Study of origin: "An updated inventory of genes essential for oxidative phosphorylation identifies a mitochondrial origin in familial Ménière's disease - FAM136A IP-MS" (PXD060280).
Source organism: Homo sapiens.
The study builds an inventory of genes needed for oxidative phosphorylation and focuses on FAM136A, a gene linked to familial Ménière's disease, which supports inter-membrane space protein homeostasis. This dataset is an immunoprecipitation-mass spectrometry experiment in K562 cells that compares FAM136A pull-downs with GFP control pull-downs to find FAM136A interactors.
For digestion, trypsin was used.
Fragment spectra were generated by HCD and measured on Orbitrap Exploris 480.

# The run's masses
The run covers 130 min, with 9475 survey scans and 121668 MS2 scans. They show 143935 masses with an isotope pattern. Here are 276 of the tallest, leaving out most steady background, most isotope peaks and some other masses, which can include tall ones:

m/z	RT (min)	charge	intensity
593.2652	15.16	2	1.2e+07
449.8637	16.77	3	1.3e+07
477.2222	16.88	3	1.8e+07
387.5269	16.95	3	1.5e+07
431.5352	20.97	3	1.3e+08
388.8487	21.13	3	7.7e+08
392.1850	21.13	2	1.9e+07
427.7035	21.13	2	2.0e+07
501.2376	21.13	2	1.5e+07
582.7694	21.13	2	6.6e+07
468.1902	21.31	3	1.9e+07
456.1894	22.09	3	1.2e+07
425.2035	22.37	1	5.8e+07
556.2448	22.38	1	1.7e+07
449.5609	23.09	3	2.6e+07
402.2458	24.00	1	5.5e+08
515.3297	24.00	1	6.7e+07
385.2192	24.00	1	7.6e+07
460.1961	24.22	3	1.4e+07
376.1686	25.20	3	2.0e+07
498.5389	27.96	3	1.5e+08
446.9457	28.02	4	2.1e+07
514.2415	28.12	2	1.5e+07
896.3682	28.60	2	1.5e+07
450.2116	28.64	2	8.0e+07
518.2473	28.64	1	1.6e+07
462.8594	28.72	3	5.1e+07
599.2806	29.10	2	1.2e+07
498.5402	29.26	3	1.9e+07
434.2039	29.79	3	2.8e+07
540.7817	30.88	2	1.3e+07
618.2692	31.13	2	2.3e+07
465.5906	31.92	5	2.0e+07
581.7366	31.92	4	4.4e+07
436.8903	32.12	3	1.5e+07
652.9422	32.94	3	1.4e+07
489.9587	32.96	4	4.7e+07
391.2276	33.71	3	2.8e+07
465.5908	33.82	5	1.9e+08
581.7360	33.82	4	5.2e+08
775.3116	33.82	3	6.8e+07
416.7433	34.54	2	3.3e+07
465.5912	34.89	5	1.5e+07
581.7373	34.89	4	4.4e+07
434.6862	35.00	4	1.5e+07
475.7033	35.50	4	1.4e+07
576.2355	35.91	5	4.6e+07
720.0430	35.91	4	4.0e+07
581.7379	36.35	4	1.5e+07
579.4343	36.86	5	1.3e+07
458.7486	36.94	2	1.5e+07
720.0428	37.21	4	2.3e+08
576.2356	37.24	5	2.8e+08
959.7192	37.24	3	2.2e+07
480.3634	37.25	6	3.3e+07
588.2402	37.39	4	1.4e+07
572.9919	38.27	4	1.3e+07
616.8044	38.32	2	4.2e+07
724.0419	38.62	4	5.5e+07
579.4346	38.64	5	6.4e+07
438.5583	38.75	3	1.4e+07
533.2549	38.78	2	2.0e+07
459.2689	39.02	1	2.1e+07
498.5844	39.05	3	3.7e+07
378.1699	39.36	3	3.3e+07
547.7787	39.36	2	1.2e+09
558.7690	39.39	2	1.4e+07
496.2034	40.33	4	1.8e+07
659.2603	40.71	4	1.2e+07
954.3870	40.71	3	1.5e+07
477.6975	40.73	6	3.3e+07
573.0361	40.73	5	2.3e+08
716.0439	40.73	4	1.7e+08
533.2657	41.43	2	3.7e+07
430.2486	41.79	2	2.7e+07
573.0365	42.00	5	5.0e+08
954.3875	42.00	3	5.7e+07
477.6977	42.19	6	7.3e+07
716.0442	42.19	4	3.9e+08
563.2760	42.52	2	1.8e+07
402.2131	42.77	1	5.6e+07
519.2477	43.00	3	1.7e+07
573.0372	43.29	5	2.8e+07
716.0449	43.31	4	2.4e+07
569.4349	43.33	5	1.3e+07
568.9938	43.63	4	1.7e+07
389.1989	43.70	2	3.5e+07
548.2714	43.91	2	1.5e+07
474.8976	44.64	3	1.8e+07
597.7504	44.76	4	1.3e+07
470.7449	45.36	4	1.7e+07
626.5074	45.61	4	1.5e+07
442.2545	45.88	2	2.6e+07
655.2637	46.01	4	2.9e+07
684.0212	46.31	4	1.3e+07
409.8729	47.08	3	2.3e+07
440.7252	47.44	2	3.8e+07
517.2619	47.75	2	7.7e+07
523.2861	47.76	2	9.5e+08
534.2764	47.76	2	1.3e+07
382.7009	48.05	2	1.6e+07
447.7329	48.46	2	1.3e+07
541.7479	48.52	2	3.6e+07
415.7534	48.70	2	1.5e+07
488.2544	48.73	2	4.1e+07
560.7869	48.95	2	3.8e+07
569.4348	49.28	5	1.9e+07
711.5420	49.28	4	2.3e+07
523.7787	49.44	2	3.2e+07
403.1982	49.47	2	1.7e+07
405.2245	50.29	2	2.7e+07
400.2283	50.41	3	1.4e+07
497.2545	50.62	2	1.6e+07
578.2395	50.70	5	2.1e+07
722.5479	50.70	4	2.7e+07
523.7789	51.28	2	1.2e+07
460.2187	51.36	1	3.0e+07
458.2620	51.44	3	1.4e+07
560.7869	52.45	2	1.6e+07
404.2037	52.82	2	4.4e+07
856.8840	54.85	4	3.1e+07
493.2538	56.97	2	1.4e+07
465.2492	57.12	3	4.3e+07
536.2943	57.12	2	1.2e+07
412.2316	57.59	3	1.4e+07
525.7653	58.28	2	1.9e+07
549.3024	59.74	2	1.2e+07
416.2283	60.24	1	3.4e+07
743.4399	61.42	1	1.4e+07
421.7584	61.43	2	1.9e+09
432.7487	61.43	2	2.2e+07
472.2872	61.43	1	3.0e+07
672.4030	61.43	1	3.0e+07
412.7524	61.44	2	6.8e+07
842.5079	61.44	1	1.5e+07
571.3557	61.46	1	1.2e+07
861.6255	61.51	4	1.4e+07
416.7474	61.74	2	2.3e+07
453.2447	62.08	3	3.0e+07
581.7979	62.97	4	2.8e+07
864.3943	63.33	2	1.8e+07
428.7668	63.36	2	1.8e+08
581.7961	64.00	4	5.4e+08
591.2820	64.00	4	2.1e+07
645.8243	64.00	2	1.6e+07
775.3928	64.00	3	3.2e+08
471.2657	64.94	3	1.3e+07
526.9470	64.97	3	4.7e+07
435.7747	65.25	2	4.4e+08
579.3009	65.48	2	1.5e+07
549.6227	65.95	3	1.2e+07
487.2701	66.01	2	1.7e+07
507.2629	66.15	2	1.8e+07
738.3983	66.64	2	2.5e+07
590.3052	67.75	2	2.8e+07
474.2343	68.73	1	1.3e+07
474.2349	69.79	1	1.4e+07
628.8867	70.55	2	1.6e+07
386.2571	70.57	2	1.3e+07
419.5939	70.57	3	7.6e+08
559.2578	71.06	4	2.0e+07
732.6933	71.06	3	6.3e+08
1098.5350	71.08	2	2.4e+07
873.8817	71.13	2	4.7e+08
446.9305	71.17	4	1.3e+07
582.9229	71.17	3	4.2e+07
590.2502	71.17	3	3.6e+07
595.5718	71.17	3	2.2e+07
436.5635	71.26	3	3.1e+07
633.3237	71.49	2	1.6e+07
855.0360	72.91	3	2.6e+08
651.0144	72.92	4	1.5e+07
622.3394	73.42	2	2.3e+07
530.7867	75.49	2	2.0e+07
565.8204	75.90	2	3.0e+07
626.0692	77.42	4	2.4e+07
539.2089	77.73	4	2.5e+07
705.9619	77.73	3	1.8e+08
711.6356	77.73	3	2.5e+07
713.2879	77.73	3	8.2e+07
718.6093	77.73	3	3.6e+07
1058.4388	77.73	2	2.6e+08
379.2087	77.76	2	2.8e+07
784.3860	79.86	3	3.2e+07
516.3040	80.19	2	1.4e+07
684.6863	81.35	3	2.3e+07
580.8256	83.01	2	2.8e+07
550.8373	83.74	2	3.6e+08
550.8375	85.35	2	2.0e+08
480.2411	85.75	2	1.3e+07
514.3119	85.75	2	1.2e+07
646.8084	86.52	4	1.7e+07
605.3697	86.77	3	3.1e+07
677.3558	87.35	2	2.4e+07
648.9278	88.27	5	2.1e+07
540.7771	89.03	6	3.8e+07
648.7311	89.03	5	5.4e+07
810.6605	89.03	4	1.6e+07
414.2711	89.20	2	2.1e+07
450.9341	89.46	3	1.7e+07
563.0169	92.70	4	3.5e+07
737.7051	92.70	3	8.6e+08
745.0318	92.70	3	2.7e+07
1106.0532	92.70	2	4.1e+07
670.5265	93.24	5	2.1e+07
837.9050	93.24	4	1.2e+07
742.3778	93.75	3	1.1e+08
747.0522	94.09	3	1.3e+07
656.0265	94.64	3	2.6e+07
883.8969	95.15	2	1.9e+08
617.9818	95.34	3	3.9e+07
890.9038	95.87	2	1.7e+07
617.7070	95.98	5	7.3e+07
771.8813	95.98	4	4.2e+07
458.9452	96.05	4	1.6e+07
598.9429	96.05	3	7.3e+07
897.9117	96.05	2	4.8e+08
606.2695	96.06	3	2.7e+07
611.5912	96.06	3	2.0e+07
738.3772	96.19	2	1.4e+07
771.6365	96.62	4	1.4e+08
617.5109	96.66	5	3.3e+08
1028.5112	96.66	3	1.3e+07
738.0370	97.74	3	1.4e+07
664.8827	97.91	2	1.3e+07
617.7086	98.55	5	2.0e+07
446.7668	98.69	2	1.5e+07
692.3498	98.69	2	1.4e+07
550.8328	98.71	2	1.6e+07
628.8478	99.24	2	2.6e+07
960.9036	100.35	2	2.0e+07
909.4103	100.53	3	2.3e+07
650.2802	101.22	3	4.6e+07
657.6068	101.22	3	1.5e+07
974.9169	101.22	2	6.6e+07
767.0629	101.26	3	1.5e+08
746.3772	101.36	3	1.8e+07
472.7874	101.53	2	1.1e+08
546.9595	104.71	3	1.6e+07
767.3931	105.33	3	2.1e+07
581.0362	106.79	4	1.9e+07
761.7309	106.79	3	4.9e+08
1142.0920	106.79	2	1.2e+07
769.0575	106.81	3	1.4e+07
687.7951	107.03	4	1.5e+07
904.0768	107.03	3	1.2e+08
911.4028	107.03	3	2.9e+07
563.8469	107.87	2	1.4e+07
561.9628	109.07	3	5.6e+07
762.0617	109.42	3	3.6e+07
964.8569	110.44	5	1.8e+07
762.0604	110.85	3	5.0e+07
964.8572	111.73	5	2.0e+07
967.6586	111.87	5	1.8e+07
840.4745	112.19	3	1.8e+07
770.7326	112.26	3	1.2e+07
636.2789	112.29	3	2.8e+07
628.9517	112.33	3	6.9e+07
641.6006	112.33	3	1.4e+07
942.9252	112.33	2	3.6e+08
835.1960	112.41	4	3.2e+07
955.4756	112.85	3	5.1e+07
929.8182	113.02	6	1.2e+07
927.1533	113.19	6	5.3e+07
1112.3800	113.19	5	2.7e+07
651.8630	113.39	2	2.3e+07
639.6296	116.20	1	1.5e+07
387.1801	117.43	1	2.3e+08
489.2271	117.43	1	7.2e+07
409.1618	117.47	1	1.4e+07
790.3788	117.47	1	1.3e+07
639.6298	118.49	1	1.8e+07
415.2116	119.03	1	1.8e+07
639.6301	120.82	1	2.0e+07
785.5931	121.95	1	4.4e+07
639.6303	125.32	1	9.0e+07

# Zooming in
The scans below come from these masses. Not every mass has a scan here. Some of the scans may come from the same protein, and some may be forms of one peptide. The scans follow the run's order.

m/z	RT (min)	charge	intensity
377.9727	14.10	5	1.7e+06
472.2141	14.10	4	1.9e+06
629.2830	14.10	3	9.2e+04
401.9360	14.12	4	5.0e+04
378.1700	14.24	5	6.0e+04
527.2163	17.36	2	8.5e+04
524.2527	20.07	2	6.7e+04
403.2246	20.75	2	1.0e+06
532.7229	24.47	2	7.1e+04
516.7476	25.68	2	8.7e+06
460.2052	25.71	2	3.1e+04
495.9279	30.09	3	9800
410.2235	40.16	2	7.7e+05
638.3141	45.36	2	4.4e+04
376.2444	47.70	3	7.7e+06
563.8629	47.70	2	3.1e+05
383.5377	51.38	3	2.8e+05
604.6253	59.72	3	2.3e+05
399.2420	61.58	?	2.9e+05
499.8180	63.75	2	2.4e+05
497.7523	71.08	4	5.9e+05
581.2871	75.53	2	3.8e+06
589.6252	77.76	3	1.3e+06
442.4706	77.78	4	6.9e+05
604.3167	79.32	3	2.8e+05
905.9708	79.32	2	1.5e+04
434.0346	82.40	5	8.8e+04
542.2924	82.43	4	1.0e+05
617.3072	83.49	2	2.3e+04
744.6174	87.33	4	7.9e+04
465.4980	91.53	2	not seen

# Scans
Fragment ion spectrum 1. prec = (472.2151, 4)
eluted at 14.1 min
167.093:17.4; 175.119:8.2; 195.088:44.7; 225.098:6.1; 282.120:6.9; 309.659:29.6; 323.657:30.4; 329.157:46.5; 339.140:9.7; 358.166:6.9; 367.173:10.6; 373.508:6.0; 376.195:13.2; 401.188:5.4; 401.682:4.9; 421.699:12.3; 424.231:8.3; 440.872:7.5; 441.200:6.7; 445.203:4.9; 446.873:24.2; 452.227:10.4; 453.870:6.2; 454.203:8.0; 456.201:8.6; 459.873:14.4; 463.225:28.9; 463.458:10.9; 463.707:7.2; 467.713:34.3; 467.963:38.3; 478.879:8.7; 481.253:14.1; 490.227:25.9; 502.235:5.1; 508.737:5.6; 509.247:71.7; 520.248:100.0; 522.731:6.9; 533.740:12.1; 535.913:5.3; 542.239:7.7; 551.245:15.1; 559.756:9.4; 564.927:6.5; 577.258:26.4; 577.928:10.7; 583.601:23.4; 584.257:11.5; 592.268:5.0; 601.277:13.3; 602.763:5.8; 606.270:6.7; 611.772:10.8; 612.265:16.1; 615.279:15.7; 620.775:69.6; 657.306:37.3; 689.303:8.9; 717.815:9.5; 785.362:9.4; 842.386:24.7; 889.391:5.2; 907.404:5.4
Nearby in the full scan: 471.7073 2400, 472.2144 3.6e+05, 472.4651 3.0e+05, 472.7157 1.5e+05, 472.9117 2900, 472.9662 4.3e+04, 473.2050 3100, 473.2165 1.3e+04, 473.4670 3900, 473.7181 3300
Peptide call: HGSGLGHSSSHGQHGSGSGR (99%)
Source protein: Hornerin (HRNR, Q86YZ3)
Fragment assignments: 175.119: y1, 376.195: y4, 463.225: y5, 520.248: y6, 657.306: y7, 329.157: y7++, 785.362: y8, 842.386: y9, 421.699: y9++, 490.227: y10++, 533.740: y11++, 577.258: y12++, 620.775: y13++, 689.303: y14++, 459.873: y14+++, 717.815: y15++, 478.879: y15+++, 583.601: y19+++, 195.088: b2, 282.120: b3, 339.140: b4, 452.227: b5, 509.247: b6, 323.657: b7++, 367.173: b8++, 907.404: b10, 454.203: b10++, 522.731: b11++, 551.245: b12++, 615.279: b13++, 456.201: b14+++, 502.235: y6-H2O, 611.772: y13-H2O++, 612.265: y13-NH3++, 358.166: b8-H2O++, 401.682: b9-H2O++, 889.391: b10-H2O, 445.203: b10-H2O++, 542.239: b12-H2O++, 606.270: b13-H2O++, 167.093: a2, 424.231: a5, 481.253: a6, 467.713: prec-H2O++++, 467.963: prec-NH3++++, 225.098: internal-HS

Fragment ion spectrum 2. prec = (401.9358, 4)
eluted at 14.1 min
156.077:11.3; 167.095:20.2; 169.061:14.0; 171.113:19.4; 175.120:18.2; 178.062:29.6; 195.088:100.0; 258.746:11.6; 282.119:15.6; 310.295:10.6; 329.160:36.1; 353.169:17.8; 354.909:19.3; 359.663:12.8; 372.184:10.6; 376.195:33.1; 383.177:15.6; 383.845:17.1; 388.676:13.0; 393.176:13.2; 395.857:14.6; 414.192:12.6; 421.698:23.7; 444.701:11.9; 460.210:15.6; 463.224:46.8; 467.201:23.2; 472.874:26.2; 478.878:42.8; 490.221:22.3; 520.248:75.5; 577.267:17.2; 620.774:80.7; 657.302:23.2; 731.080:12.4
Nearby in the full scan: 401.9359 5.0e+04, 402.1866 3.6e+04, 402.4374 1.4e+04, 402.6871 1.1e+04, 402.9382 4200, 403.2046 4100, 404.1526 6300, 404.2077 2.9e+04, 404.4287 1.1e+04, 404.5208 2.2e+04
Relative to scan 1, this peptide measures about 281.12 Da lighter. The two peak together, so the shorter may have broken off the longer in the ion source. The peaks in common include scan 1's y6, y7, y7++, y9++, y10++, y12++, y13++ and y15+++. Shifted by that mass: that scan's b5 to 171.113 (b2 here).
Peptide call: GLGHSSSHGQHGSGSGR (99%)
Source protein: Hornerin (HRNR, Q86YZ3)
Fragment assignments: 175.120: y1, 376.195: y4, 463.224: y5, 520.248: y6, 657.302: y7, 329.160: y7++, 421.698: y9++, 490.221: y10++, 577.267: y12++, 620.774: y13++, 414.192: y13+++, 478.878: y15+++, 171.113: b2, 167.095: internal-GH-CO, 195.088: internal-GH, 282.119: internal-GHS

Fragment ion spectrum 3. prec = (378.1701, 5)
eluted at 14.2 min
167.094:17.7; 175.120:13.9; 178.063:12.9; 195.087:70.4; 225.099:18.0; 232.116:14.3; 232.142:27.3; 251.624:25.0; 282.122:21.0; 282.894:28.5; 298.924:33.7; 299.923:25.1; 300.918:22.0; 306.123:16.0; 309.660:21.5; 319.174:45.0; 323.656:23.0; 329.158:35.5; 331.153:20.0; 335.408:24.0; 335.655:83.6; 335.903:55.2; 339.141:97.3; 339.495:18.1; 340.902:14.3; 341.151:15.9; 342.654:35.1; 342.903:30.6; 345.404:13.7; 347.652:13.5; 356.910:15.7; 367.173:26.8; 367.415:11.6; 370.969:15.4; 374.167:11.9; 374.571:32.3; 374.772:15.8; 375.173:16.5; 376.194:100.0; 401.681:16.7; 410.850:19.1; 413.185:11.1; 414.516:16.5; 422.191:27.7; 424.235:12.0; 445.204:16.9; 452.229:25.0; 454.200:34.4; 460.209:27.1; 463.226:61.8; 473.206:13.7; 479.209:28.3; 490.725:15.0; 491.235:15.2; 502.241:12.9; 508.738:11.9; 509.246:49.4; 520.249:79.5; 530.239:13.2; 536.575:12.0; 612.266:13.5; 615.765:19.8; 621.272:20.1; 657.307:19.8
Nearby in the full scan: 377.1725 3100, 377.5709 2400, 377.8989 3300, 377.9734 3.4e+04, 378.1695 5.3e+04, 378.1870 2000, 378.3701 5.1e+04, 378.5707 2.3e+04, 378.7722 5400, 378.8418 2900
Against scan 1, the neutral mass is about 0.98 Da heavier. The peaks in common include that scan's b8++, b10++, y1, y4, y5, y6, y7 and y7++. Shifted by that mass, divided by the ion's charge: scan 1's b13++ to 615.765, y9++ to 422.191, y10++ to 490.725, y13++ to 621.272, y15+++ to 479.209.
Peptide call: HGSGLGHSSSHGQ(+0.98)HGSGSGR (95%)
Source protein: Hornerin (HRNR, Q86YZ3)
Fragment assignments: 175.120: y1, 232.142: y2, 319.174: y3, 376.194: y4, 463.226: y5, 232.116: y5++, 520.249: y6, 657.307: y7, 329.158: y7++, 422.191: y9++, 490.725: y10++, 621.272: y13++, 414.516: y13+++, 479.209: y15+++, 195.087: b2, 282.122: b3, 339.141: b4, 452.229: b5, 509.246: b6, 323.656: b7++, 367.173: b8++, 454.200: b10++, 615.765: b13++, 410.850: b13+++, 502.241: y6-H2O, 251.624: y6-H2O++, 413.185: y9-H2O++, 612.266: y13-H2O++, 491.235: b6-H2O, 401.681: b9-H2O++, 445.204: b10-H2O++, 167.094: a2, 424.235: a5, 374.571: prec-H2O^5, 374.772: prec-NH3^5, 225.099: internal-HS

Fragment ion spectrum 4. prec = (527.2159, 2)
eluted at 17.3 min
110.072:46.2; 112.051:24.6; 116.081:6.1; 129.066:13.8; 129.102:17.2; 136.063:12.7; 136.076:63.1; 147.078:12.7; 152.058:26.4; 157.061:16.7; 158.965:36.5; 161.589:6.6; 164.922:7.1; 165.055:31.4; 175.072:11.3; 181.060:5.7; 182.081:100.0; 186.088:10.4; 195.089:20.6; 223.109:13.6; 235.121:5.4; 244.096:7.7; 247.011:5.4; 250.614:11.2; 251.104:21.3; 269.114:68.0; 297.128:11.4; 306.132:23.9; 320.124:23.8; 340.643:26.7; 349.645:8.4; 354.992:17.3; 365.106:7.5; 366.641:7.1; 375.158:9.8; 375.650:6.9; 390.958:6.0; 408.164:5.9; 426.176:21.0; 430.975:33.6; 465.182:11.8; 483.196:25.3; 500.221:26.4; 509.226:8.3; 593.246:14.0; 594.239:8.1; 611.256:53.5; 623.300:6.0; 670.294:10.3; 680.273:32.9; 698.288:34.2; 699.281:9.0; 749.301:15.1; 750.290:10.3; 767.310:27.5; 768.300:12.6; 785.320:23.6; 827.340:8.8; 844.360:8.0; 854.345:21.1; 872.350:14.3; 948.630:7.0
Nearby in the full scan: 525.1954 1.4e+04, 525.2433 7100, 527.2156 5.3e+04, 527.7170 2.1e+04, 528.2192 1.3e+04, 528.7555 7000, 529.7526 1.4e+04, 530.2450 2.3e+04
Peptide call: HGSGSGQSSSY (99%)
Source protein: Hornerin (HRNR, Q86YZ3)
Fragment assignments: 182.081: y1, 269.114: y2, 195.089: b2, 426.176: b5, 483.196: b6, 611.256: b7, 306.132: b7++, 698.288: b8, 349.645: b8++, 785.320: b9, 872.350: b10, 251.104: y2-H2O, 408.164: b5-H2O, 465.182: b6-H2O, 593.246: b7-H2O, 297.128: b7-H2O++, 680.273: b8-H2O, 340.643: b8-H2O++, 767.310: b9-H2O, 768.300: b9-NH3, 854.345: b10-H2O, 670.294: a8, 844.360: a10, 147.078: internal-SS-CO, 157.061: internal-SS-H2O, 175.072: internal-SS, 186.088: internal-GQ, 110.072: H immonium, 136.076: Y immonium

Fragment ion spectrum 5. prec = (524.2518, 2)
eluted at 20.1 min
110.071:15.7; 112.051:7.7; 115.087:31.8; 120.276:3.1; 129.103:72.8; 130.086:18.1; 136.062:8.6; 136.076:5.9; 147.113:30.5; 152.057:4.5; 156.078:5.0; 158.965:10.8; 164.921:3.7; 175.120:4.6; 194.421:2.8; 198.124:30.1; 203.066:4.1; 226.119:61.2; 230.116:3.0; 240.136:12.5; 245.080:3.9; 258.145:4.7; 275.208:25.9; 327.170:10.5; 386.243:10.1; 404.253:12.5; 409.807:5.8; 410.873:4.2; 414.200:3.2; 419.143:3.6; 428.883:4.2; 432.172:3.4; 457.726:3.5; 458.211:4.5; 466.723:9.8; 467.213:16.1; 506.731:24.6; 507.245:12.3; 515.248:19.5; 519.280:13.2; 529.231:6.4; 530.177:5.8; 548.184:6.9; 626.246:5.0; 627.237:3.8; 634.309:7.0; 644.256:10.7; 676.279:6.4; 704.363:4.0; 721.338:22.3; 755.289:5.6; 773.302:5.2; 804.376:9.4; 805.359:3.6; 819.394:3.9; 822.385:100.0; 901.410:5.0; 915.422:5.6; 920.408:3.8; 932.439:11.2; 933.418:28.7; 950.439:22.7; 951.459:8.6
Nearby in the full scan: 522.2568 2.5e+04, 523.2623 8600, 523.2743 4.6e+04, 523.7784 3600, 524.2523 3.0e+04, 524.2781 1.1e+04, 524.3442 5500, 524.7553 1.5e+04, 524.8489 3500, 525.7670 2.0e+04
Peptide call: PQTSDDEKK (99%)
Source protein: SRA stem-loop-interacting RNA-binding protein, mitochondrial (SLIRP, Q9GZT3)
Fragment assignments: 147.113: y1, 275.208: y2, 404.253: y3, 519.280: y4, 634.309: y5, 721.338: y6, 822.385: y7, 950.439: y8, 226.119: b2, 327.170: b3, 414.200: b4, 529.231: b5, 644.256: b6, 773.302: b7, 129.103: y1-H2O, 130.086: y1-NH3, 386.243: y3-H2O, 804.376: y7-H2O, 805.359: y7-NH3, 932.439: y8-H2O, 933.418: y8-NH3, 466.723: y8-H2O++, 467.213: y8-NH3++, 626.246: b6-H2O, 627.237: b6-NH3, 755.289: b7-H2O, 198.124: a2, 515.248: prec-H2O++, 203.066: internal-SD, 230.116: internal-QT, 240.136: internal-EK-H2O, 245.080: internal-DE, 258.145: internal-EK, 419.143: internal-TSDD, 432.172: internal-QTSD

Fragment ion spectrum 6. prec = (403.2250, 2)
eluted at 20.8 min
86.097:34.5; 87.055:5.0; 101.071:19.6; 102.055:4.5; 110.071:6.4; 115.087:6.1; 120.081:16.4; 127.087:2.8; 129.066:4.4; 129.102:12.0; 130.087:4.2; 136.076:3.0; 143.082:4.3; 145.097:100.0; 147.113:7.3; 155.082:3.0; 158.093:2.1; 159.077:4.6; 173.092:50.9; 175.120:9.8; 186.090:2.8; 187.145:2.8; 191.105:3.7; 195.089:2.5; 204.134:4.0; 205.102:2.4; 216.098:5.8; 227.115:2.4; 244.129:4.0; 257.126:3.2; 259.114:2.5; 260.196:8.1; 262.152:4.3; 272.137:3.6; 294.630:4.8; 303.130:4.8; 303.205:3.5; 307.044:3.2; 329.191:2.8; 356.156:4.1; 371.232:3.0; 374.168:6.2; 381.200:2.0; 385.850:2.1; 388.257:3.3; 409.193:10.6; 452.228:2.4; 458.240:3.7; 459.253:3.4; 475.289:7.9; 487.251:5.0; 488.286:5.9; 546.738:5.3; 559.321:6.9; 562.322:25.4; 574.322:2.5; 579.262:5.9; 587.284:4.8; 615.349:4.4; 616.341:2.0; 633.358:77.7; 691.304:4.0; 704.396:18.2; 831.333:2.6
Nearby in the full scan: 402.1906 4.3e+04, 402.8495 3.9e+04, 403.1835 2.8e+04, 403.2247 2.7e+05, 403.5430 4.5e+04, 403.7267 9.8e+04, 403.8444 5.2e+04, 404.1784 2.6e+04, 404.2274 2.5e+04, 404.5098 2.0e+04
Peptide call: TAASSQLK (99%)
Source protein: SRA stem-loop-interacting RNA-binding protein, mitochondrial (SLIRP, Q9GZT3)
Fragment assignments: 147.113: y1, 260.196: y2, 388.257: y3, 475.289: y4, 562.322: y5, 633.358: y6, 704.396: y7, 173.092: b2, 244.129: b3, 129.102: y1-H2O, 130.087: y1-NH3, 371.232: y3-NH3, 615.349: y6-H2O, 155.082: b2-H2O, 145.097: a2, 115.087: internal-AA-CO, 143.082: internal-AA, 159.077: internal-AS, 216.098: internal-SQ, 303.130: internal-SSQ, 374.168: internal-ASSQ, 86.097: L/I immonium, 101.071: Q immonium

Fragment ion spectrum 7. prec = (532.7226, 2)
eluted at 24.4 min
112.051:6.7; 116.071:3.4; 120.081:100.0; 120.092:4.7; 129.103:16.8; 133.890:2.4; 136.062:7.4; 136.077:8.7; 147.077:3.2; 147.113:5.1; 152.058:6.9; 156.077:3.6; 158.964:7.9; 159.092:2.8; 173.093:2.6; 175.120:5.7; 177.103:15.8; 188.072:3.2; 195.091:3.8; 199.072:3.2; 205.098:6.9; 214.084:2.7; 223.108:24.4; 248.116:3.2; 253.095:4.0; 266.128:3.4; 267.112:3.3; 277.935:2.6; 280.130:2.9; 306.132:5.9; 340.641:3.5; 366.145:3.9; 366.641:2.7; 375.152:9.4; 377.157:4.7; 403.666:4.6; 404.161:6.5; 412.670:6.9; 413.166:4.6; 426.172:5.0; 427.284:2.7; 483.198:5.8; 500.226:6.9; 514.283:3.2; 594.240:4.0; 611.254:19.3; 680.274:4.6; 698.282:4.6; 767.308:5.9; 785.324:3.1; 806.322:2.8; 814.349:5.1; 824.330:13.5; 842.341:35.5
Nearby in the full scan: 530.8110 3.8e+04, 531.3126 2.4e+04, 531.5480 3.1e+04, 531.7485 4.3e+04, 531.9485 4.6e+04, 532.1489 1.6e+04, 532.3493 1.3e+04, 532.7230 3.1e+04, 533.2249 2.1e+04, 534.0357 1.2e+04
Peptide call: HGSGSGQSSGFG (99%)
Source protein: Hornerin (HRNR, Q86YZ3) (or a close relative)
Fragment assignments: 223.108: y2, 280.130: y3, 195.091: b2, 426.172: b5, 483.198: b6, 611.254: b7, 306.132: b7++, 698.282: b8, 785.324: b9, 842.341: b10, 205.098: y2-H2O, 680.274: b8-H2O, 340.641: b8-H2O++, 767.308: b9-H2O, 824.330: b10-H2O, 412.670: b10-H2O++, 413.166: b10-NH3++, 814.349: a10, 120.081: F immonium

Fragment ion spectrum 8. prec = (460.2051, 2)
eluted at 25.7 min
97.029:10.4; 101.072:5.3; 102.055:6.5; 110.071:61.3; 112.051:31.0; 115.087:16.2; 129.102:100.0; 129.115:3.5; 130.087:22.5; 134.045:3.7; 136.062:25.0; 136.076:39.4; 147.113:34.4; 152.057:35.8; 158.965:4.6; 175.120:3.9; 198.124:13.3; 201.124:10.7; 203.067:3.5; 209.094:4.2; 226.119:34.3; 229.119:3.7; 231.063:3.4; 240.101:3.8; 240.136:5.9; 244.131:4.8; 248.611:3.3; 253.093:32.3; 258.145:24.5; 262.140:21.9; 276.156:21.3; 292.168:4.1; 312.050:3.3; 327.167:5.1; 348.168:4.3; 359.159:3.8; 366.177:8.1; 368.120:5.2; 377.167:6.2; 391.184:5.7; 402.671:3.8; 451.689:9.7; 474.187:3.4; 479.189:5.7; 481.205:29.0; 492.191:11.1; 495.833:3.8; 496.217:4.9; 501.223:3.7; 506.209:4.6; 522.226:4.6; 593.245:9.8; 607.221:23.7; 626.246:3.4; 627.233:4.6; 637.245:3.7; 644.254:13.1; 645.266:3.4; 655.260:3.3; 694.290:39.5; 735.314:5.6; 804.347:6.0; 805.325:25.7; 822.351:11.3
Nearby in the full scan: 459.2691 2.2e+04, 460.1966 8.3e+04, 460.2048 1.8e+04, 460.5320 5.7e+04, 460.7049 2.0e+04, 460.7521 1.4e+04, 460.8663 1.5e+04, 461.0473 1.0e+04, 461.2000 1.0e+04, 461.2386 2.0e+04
Compared with scan 5, the neutral mass is about 128.09 Da lighter. Shared peaks include scan 5's b2, b3, b6 and y1. Shifted by that mass: that scan's y3 to 276.156 (y2 here), y4 to 391.184 (y3 here), y5 to 506.209 (y4 here), y6 to 593.245 (y5 here), y7 to 694.290 (y6 here).
Peptide call: PQTSDDEK (99%)
Source protein: SRA stem-loop-interacting RNA-binding protein, mitochondrial (SLIRP, Q9GZT3)
Fragment assignments: 147.113: y1, 276.156: y2, 391.184: y3, 506.209: y4, 593.245: y5, 694.290: y6, 822.351: y7, 226.119: b2, 327.167: b3, 644.254: b6, 129.102: y1-H2O, 130.087: y1-NH3, 258.145: y2-H2O, 804.347: y7-H2O, 805.325: y7-NH3, 402.671: y7-H2O++, 209.094: b2-NH3, 626.246: b6-H2O, 627.233: b6-NH3, 198.124: a2, 451.689: prec-NH3++, 101.072: Q immonium, 102.055: E immonium

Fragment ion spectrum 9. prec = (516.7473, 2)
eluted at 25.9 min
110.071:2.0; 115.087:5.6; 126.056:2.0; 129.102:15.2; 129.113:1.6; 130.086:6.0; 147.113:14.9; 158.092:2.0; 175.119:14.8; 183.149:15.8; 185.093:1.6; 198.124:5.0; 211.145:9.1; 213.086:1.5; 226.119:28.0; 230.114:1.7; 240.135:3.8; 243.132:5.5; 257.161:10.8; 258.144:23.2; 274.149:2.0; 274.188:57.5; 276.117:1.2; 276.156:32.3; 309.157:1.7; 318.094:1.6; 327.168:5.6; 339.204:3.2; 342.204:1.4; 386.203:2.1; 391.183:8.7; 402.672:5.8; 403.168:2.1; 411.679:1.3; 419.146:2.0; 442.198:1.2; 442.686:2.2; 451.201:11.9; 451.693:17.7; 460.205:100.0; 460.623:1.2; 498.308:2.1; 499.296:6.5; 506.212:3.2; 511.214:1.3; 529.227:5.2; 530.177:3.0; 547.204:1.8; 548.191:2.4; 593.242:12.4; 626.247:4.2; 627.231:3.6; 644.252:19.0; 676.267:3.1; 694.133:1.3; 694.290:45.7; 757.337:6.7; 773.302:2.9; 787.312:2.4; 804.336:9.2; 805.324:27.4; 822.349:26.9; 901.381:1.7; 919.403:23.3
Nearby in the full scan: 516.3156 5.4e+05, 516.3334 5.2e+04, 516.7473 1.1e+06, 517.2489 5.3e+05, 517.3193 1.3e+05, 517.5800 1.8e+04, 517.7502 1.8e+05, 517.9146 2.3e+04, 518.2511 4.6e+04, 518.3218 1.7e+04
Against scan 8, this peptide measures about 113.08 Da heavier. The two peak together, so the shorter may have broken off the longer in the ion source. Shared peaks include scan 8's y1, y2, y3, y4, y5, y6 and y7. Moved by the same mass: that scan's b2 to 339.204 (b3 here), b6 to 757.337 (b7 here).
Peptide call: LPQTSDDEK (99%)
Source protein: SRA stem-loop-interacting RNA-binding protein, mitochondrial (SLIRP, Q9GZT3)
Fragment assignments: 147.113: y1, 276.156: y2, 391.183: y3, 506.212: y4, 593.242: y5, 694.290: y6, 822.349: y7, 411.679: y7++, 919.403: y8, 460.205: y8++, 211.145: b2, 339.204: b3, 757.337: b7, 129.102: y1-H2O, 130.086: y1-NH3, 258.144: y2-H2O, 804.336: y7-H2O, 805.324: y7-NH3, 402.672: y7-H2O++, 403.168: y7-NH3++, 451.201: y8-H2O++, 451.693: y8-NH3++, 183.149: a2, 198.124: internal-PQ-CO, 226.119: internal-PQ, 230.114: internal-QT, 309.157: internal-PQT-H2O, 318.094: internal-SDD, 327.168: internal-PQT, 529.227: internal-PQTSD, 644.252: internal-PQTSDD

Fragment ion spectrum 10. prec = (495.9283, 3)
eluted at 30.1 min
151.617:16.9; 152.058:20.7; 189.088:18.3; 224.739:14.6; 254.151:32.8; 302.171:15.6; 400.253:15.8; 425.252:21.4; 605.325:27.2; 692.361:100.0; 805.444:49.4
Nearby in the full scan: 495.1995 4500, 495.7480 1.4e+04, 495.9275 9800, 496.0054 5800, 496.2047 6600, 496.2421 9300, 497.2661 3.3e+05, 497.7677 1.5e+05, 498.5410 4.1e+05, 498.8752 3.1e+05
Peptide call: VFPHAEISQSDKK (90%)
Source protein: ATPase family AAA domain-containing protein 2B (ATAD2B, Q9ULI0)
Fragment assignments: 605.325: y5, 692.361: y6, 805.444: y7

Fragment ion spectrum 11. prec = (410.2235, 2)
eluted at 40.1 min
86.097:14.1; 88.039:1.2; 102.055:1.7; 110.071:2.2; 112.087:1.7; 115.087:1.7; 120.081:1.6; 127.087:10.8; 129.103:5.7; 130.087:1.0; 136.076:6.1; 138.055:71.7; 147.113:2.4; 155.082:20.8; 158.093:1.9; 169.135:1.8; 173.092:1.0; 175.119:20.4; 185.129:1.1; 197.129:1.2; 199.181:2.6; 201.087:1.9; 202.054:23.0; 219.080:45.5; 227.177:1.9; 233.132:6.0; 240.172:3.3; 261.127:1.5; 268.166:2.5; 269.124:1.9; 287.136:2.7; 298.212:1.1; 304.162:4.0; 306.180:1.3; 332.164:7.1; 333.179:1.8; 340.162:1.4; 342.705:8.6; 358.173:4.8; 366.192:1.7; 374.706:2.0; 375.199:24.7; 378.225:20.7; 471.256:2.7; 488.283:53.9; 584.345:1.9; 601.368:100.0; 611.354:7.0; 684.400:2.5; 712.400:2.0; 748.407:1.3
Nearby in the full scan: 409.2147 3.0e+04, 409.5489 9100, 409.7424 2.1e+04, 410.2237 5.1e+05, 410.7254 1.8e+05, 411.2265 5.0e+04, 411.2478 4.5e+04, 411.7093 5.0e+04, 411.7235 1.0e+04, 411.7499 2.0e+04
Peptide call: AM(+15.99)IIAER (99%)
Source protein: Small ribosomal subunit protein mS34 (MRPS34, P82930)
Fragment assignments: 175.119: y1, 304.162: y2, 375.199: y3, 488.283: y4, 601.368: y5, 748.407: y6, 374.706: y6++, 219.080: b2, 332.164: b3, 158.093: y1-NH3, 287.136: y2-NH3, 358.173: y3-NH3, 471.256: y4-NH3, 584.345: y5-NH3, 342.705: y6-CH4SO++, 366.192: y6-NH3++, 155.082: b2-CH4SO, 268.166: b3-CH4SO, 378.225: prec-CH4SO++, 173.092: internal-AE-CO, 185.129: internal-IA, 199.181: internal-II-CO, 201.087: internal-AE, 227.177: internal-II, 233.132: internal-M(+15.99)I-CO, 261.127: internal-M(+15.99)I, 298.212: internal-IIA, 86.097: L/I immonium, 102.055: E immonium, 112.087: R-NH3 immonium

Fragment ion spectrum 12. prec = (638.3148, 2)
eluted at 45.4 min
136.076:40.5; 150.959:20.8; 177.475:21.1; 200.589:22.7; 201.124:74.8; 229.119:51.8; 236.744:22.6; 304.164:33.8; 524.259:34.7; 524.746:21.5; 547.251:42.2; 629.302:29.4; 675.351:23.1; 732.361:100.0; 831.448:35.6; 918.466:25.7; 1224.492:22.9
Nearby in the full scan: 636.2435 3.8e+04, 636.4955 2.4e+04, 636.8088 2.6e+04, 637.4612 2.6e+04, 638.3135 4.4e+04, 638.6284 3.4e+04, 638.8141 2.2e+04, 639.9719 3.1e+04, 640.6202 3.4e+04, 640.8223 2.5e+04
Peptide call: DLESVGKGGEER (99%)
Source protein: a variant or close relative of Dermcidin (DCD, P81605)
Fragment assignments: 304.164: y2, 547.251: y5, 675.351: y6, 732.361: y7, 831.448: y8, 918.466: y9, 524.259: y10++, 229.119: b2, 201.124: a2, 629.302: prec-H2O++

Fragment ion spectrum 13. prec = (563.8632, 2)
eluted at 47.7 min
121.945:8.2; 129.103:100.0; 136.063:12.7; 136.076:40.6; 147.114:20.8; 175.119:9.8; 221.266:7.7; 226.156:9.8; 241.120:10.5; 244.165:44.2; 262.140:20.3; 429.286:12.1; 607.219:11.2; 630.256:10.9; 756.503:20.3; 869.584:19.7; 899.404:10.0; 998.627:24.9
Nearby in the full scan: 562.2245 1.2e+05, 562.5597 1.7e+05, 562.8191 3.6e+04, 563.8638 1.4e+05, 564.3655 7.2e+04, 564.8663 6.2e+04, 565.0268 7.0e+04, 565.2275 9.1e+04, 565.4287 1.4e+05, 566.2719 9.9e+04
Peptide call: KELTLLGKPK (99%)
Source protein: Transcription factor A, mitochondrial (TFAM, Q00059)
Fragment assignments: 147.114: y1, 244.165: y2, 429.286: y4, 756.503: y7, 869.584: y8, 998.627: y9, 129.103: y1-H2O, 226.156: y2-H2O, 241.120: b2-NH3

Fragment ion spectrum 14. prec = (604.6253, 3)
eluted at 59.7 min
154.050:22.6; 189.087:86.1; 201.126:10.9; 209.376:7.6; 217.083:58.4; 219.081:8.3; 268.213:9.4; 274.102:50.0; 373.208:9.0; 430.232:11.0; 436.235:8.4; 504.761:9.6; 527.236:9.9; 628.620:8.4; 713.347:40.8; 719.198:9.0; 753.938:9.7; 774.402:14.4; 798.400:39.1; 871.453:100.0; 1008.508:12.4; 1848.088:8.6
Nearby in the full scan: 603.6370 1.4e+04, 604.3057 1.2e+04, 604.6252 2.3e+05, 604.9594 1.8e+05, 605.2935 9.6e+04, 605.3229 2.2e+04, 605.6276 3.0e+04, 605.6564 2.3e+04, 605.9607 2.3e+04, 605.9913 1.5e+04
Peptide call: SEGLSMAQHPGLSSGPEK (90%)
Source protein: rRNA methyltransferase 1, mitochondrial (MRM1, Q6IN84)
Fragment assignments: 373.208: y3, 430.232: y4, 774.402: y8, 871.453: y9, 436.235: y9++, 1008.508: y10, 504.761: y10++, 713.347: y14++, 798.400: y16++, 217.083: b2, 274.102: b3, 189.087: a2, 201.126: internal-LS, 219.081: internal-SM

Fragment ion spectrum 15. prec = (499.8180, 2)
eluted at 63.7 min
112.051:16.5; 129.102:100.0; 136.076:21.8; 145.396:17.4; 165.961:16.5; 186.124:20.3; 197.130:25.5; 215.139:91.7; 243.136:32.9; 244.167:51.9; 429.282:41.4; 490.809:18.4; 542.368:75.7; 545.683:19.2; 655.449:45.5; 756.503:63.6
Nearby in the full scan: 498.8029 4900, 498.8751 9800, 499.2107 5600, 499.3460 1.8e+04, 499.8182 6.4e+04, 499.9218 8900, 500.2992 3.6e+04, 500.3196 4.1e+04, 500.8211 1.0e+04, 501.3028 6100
Relative to scan 13, the neutral mass is about 128.09 Da lighter. The peaks in common include that scan's y2, y4 and y7.
Peptide call: ELTLLGKPK (99%)
Source protein: Transcription factor A, mitochondrial (TFAM, Q00059)
Fragment assignments: 244.167: y2, 429.282: y4, 542.368: y5, 655.449: y6, 756.503: y7, 243.136: b2, 129.102: y1-H2O, 215.139: a2, 490.809: prec-H2O++, 186.124: internal-GK

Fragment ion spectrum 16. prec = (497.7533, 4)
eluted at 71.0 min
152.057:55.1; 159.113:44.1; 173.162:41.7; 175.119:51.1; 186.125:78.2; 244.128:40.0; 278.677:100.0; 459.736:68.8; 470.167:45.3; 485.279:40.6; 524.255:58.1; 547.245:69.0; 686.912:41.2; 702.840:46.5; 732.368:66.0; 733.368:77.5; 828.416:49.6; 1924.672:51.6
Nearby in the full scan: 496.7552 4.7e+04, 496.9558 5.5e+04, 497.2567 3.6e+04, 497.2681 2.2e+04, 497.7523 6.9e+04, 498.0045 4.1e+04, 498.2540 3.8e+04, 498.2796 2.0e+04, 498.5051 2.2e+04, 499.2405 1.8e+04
Compared with scan 12, this peptide measures about 712.37 Da heavier. Recurring here: that scan's y5, y7 and y10++.
Peptide call: LGKDAVEDLESVGKGGEER (90%)
Source protein: a variant or close relative of Dermcidin (DCD, P81605)
Fragment assignments: 175.119: y1, 547.245: y5, 732.368: y7, 459.736: y9++, 524.255: y10++, 702.840: y13++, 485.279: b5, 828.416: b8, 186.125: internal-GK, 244.128: internal-KD

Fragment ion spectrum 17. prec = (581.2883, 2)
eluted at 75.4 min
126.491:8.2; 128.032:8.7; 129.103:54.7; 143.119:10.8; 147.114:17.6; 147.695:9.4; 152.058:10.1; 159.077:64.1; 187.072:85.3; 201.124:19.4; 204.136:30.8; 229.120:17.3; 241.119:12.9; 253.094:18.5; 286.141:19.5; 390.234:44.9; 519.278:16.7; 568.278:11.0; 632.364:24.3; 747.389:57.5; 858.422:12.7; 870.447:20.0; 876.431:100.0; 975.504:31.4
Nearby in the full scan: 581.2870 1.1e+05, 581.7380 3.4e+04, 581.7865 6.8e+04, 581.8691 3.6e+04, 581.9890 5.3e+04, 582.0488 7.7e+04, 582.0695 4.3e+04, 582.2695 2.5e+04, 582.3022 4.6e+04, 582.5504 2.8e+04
Peptide call: DAVEDLESVGK (99%)
Source protein: Dermcidin (DCD, P81605)
Fragment assignments: 147.114: y1, 204.136: y2, 390.234: y4, 519.278: y5, 632.364: y6, 747.389: y7, 876.431: y8, 975.504: y9, 187.072: b2, 286.141: b3, 129.103: y1-H2O, 858.422: y8-H2O, 159.077: a2, 201.124: internal-VE-CO, 229.120: internal-VE

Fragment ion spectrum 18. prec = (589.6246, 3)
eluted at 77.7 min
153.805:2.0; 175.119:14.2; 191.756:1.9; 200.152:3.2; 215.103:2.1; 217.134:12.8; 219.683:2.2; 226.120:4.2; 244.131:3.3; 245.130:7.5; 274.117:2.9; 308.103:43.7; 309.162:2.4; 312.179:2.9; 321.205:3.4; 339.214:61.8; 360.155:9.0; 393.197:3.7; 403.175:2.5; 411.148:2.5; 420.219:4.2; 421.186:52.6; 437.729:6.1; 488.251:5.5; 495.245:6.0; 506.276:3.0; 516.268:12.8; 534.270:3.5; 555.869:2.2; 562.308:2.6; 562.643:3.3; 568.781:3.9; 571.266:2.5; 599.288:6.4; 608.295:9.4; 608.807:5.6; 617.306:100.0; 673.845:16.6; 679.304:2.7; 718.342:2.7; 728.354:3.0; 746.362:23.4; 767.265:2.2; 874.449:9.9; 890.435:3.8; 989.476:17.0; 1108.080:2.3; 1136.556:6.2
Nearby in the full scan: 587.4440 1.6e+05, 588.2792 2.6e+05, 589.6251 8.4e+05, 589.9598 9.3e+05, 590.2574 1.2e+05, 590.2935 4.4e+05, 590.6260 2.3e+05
Peptide call: RC(+47.98)ILPFDKETGFHR (85%)
Source protein: SRA stem-loop-interacting RNA-binding protein, mitochondrial (SLIRP, Q9GZT3)
Fragment assignments: 175.119: y1, 312.179: y2, 516.268: y4, 617.306: y5, 309.162: y5++, 746.362: y6, 874.449: y7, 437.729: y7++, 989.476: y8, 495.245: y8++, 1136.556: y9, 568.781: y9++, 673.845: y11++, 308.103: b2, 421.186: b3, 534.270: b4, 728.354: b12++, 608.295: y10-H2O++, 403.175: b3-H2O, 393.197: a3, 506.276: a4, 217.134: internal-PF-CO, 244.131: internal-DK, 245.130: internal-PF, 360.155: internal-PFD, 488.251: internal-PFDK, 718.342: internal-PFDKET

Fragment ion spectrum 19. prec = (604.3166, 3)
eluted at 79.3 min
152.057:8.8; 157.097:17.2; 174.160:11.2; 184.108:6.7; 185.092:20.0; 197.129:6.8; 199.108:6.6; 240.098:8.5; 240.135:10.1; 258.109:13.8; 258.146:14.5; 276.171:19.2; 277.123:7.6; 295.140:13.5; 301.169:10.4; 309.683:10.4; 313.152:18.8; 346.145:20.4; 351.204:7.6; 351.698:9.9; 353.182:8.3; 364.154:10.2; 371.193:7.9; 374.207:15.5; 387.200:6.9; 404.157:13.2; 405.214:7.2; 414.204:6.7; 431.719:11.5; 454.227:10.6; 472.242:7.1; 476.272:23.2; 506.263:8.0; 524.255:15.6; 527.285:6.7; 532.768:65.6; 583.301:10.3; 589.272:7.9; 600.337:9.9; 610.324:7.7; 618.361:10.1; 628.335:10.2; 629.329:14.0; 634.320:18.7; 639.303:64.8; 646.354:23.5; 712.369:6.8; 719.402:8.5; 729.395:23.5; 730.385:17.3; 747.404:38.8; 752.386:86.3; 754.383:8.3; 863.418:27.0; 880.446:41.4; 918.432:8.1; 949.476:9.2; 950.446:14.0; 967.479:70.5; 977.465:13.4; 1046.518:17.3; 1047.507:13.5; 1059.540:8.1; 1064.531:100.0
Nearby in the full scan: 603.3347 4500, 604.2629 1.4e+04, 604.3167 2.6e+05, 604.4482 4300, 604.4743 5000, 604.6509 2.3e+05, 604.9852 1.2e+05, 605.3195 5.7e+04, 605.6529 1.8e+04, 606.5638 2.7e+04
Peptide call: FKEQLTPSQIM(+31.99)SLEK (90%)
Source protein: Transcription factor A, mitochondrial (TFAM, Q00059)
Fragment assignments: 476.272: y4, 639.303: y5, 752.386: y6, 880.446: y7, 967.479: y8, 1064.531: y9, 532.768: y9++, 276.171: b2, 405.214: b3, 646.354: b5, 747.404: b6, 374.207: b6++, 1059.540: b9, 258.146: y2-H2O, 863.418: y7-NH3, 431.719: y7-H2O++, 949.476: y8-H2O, 950.446: y8-NH3, 1046.518: y9-H2O, 1047.507: y9-NH3, 524.255: y9-NH3++, 387.200: b3-H2O, 629.329: b5-NH3, 729.395: b6-H2O, 730.385: b6-NH3, 618.361: a5, 157.097: internal-PS-CO, 185.092: internal-PS, 199.108: internal-TP, 240.098: internal-EQ-H2O, 258.109: internal-EQ, 277.123: internal-IM(+31.99), 295.140: internal-PSQ-H2O, 313.152: internal-PSQ, 346.145: internal-IM(+31.99)S-H2O, 353.182: internal-EQL-H2O, 364.154: internal-IM(+31.99)S, 371.193: internal-EQL, 472.242: internal-EQLT

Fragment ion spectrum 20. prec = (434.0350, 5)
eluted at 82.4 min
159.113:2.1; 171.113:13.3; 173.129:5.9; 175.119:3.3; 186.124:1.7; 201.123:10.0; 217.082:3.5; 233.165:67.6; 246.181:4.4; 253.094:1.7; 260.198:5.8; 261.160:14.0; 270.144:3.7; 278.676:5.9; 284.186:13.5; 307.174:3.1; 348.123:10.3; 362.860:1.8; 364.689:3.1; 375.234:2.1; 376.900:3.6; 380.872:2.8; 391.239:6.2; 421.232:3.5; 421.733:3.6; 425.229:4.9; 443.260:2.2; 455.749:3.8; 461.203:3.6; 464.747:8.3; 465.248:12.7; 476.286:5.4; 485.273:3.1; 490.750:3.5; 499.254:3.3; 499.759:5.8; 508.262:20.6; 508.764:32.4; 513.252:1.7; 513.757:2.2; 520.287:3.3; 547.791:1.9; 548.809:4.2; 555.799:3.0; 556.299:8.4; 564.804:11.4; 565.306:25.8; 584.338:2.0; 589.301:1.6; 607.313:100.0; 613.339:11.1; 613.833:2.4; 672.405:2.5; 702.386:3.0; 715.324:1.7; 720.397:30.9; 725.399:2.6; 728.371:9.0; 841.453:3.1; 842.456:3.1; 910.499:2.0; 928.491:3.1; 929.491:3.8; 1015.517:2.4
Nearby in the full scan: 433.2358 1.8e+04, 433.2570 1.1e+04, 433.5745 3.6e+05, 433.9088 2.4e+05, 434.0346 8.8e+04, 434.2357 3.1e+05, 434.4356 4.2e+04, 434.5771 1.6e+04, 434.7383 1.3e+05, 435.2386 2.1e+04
Peptide call: LGKDAVEDLESVGKGAVHDVK (90%)
Source protein: Dermcidin (DCD, P81605)
Fragment assignments: 246.181: y2, 725.399: y7, 910.499: y9, 548.809: y11++, 613.339: y12++, 841.453: y16++, 171.113: b2, 485.273: b5, 584.338: b6
Further peaks fit a co-eluting peptide: GLLSSLDHTSIR/3 at m/z 433.58, with 175.119: y1, 375.234: y3, 476.286: y4, 728.371: y6, 928.491: y8, 1015.517: y9

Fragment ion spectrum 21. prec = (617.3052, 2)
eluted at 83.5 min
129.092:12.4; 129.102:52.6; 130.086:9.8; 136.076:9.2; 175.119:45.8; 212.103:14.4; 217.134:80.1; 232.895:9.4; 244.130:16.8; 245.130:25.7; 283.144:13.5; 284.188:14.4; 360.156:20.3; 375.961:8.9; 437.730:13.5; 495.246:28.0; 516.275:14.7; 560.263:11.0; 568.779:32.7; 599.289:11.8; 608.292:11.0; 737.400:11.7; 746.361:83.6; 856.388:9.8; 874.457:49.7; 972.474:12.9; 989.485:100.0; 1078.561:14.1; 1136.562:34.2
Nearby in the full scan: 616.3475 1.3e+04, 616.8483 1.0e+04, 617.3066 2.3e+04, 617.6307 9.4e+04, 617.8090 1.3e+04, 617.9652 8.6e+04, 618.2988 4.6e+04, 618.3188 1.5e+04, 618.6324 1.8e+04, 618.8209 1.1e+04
Compared with scan 18, the neutral mass is about 533.26 Da lighter. Shared peaks include that scan's y4, y6, y7, y7++, y8, y8++, y9 and y9++.
Peptide call: PFDKETGFHR (99%)
Source protein: SRA stem-loop-interacting RNA-binding protein, mitochondrial (SLIRP, Q9GZT3)
Fragment assignments: 175.119: y1, 516.275: y4, 746.361: y6, 874.457: y7, 437.730: y7++, 989.485: y8, 495.246: y8++, 1136.562: y9, 568.779: y9++, 245.130: b2, 360.156: b3, 560.263: y9-NH3++, 599.289: b5-H2O, 217.134: a2, 608.292: prec-H2O++, 244.130: internal-DK

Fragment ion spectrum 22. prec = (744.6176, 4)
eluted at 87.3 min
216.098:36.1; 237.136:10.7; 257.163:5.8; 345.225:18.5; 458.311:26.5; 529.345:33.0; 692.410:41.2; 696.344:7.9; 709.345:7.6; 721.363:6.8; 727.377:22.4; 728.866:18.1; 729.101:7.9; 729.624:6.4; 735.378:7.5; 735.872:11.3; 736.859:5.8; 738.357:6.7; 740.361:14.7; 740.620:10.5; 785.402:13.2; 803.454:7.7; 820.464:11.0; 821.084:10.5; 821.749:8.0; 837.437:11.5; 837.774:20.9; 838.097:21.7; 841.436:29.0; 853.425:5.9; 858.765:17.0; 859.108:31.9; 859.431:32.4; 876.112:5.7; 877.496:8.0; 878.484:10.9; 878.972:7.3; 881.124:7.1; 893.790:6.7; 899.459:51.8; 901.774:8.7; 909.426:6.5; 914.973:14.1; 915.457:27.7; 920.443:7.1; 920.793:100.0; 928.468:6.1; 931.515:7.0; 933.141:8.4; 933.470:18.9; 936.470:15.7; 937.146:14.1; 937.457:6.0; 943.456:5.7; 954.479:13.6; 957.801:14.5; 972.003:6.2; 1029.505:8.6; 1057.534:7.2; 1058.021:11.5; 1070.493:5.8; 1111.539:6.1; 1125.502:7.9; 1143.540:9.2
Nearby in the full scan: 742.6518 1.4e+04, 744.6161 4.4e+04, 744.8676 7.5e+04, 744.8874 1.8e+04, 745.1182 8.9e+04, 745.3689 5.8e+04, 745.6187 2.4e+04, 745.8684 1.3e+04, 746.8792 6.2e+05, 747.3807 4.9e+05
Peptide call: NTGEIRTM(+15.99)NNFLDREQYGQYALAVR (99%)
Source protein: Desmoglein-1 (DSG1, Q02413)
Fragment assignments: 345.225: y3, 458.311: y4, 529.345: y5, 692.410: y6, 820.464: y7, 877.496: y8, 727.377: y12++, 841.436: y14++, 914.973: y15++, 972.003: y16++, 821.084: y20+++, 858.765: y21+++, 901.774: y22+++, 920.793: y23+++, 954.479: y24+++, 216.098: b2, 257.163: y2-NH3, 803.454: y7-NH3, 740.361: prec-NH3++++

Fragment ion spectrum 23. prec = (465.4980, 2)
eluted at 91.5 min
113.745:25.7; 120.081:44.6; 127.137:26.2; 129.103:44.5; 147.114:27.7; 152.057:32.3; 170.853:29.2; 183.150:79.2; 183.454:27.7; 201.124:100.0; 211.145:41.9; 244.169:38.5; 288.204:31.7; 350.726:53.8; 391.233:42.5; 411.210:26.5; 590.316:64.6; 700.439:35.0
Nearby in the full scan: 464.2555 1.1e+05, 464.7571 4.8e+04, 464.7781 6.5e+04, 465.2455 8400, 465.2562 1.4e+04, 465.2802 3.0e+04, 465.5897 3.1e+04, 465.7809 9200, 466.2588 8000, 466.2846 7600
Peptide call: no peptide assigned

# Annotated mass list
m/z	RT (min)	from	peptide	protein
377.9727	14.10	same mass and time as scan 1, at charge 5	HGSGLGHSSSHGQHGSGSGR	HRNR
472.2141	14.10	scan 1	HGSGLGHSSSHGQHGSGSGR	HRNR
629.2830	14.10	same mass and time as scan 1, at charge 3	HGSGLGHSSSHGQHGSGSGR	HRNR
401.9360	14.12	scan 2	GLGHSSSHGQHGSGSGR	HRNR
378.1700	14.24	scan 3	HGSGLGHSSSHGQ(+0.98)HGSGSGR	HRNR
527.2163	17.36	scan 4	HGSGSGQSSSY	HRNR
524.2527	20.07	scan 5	PQTSDDEKK	SLIRP
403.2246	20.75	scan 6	TAASSQLK	SLIRP
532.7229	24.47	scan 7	HGSGSGQSSGFG	HRNR (or a close relative)
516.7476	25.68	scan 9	LPQTSDDEK	SLIRP
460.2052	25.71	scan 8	PQTSDDEK	SLIRP
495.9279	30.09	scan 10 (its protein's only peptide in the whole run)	VFPHAEISQSDKK	ATAD2B (rests on one peptide)
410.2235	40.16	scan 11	AM(+15.99)IIAER	MRPS34
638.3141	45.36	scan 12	DLESVGKGGEER	a variant or close relative of DCD
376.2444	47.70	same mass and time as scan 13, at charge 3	KELTLLGKPK	TFAM
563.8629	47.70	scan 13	KELTLLGKPK	TFAM
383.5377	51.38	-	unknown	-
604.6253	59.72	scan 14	SEGLSMAQHPGLSSGPEK	MRM1
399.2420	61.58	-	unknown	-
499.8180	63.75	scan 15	ELTLLGKPK	TFAM
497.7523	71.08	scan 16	LGKDAVEDLESVGKGGEER	a variant or close relative of DCD
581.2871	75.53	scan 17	DAVEDLESVGK	DCD
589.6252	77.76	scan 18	RC(+47.98)ILPFDKETGFHR	SLIRP
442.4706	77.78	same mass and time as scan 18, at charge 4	RC(+47.98)ILPFDKETGFHR	SLIRP
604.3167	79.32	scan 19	FKEQLTPSQIM(+31.99)SLEK	TFAM
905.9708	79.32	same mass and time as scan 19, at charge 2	FKEQLTPSQIM(+31.99)SLEK	TFAM
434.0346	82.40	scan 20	LGKDAVEDLESVGKGAVHDVK	DCD
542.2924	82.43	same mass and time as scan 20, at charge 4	LGKDAVEDLESVGKGAVHDVK	DCD
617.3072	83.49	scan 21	PFDKETGFHR	SLIRP
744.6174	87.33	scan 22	NTGEIRTM(+15.99)NNFLDREQYGQYALAVR	DSG1
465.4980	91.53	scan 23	unknown	-

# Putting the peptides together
- Scans 1, 2, 3, 4 and 7: 4 peptides of Hornerin (HRNR, Q86YZ3). These scans cover residues 922-933, 1014-1024 and 1248-1267 of its 2850 residues. 1 of the peptides could also come from a close relative.
- Scans 5, 6, 8, 9, 18 and 21: 6 peptides of SRA stem-loop-interacting RNA-binding protein, mitochondrial (SLIRP, Q9GZT3). These scans cover residues 29-36, 47-60 and 98-107 of its 109 residues.
- Scans 12, 16, 17 and 20: 4 peptides of Dermcidin (DCD, P81605) or of its close relatives.
- Scans 13, 15 and 19: 3 peptides of Transcription factor A, mitochondrial (TFAM, Q00059). These scans cover residues 117-131 and 147-156 of its 246 residues.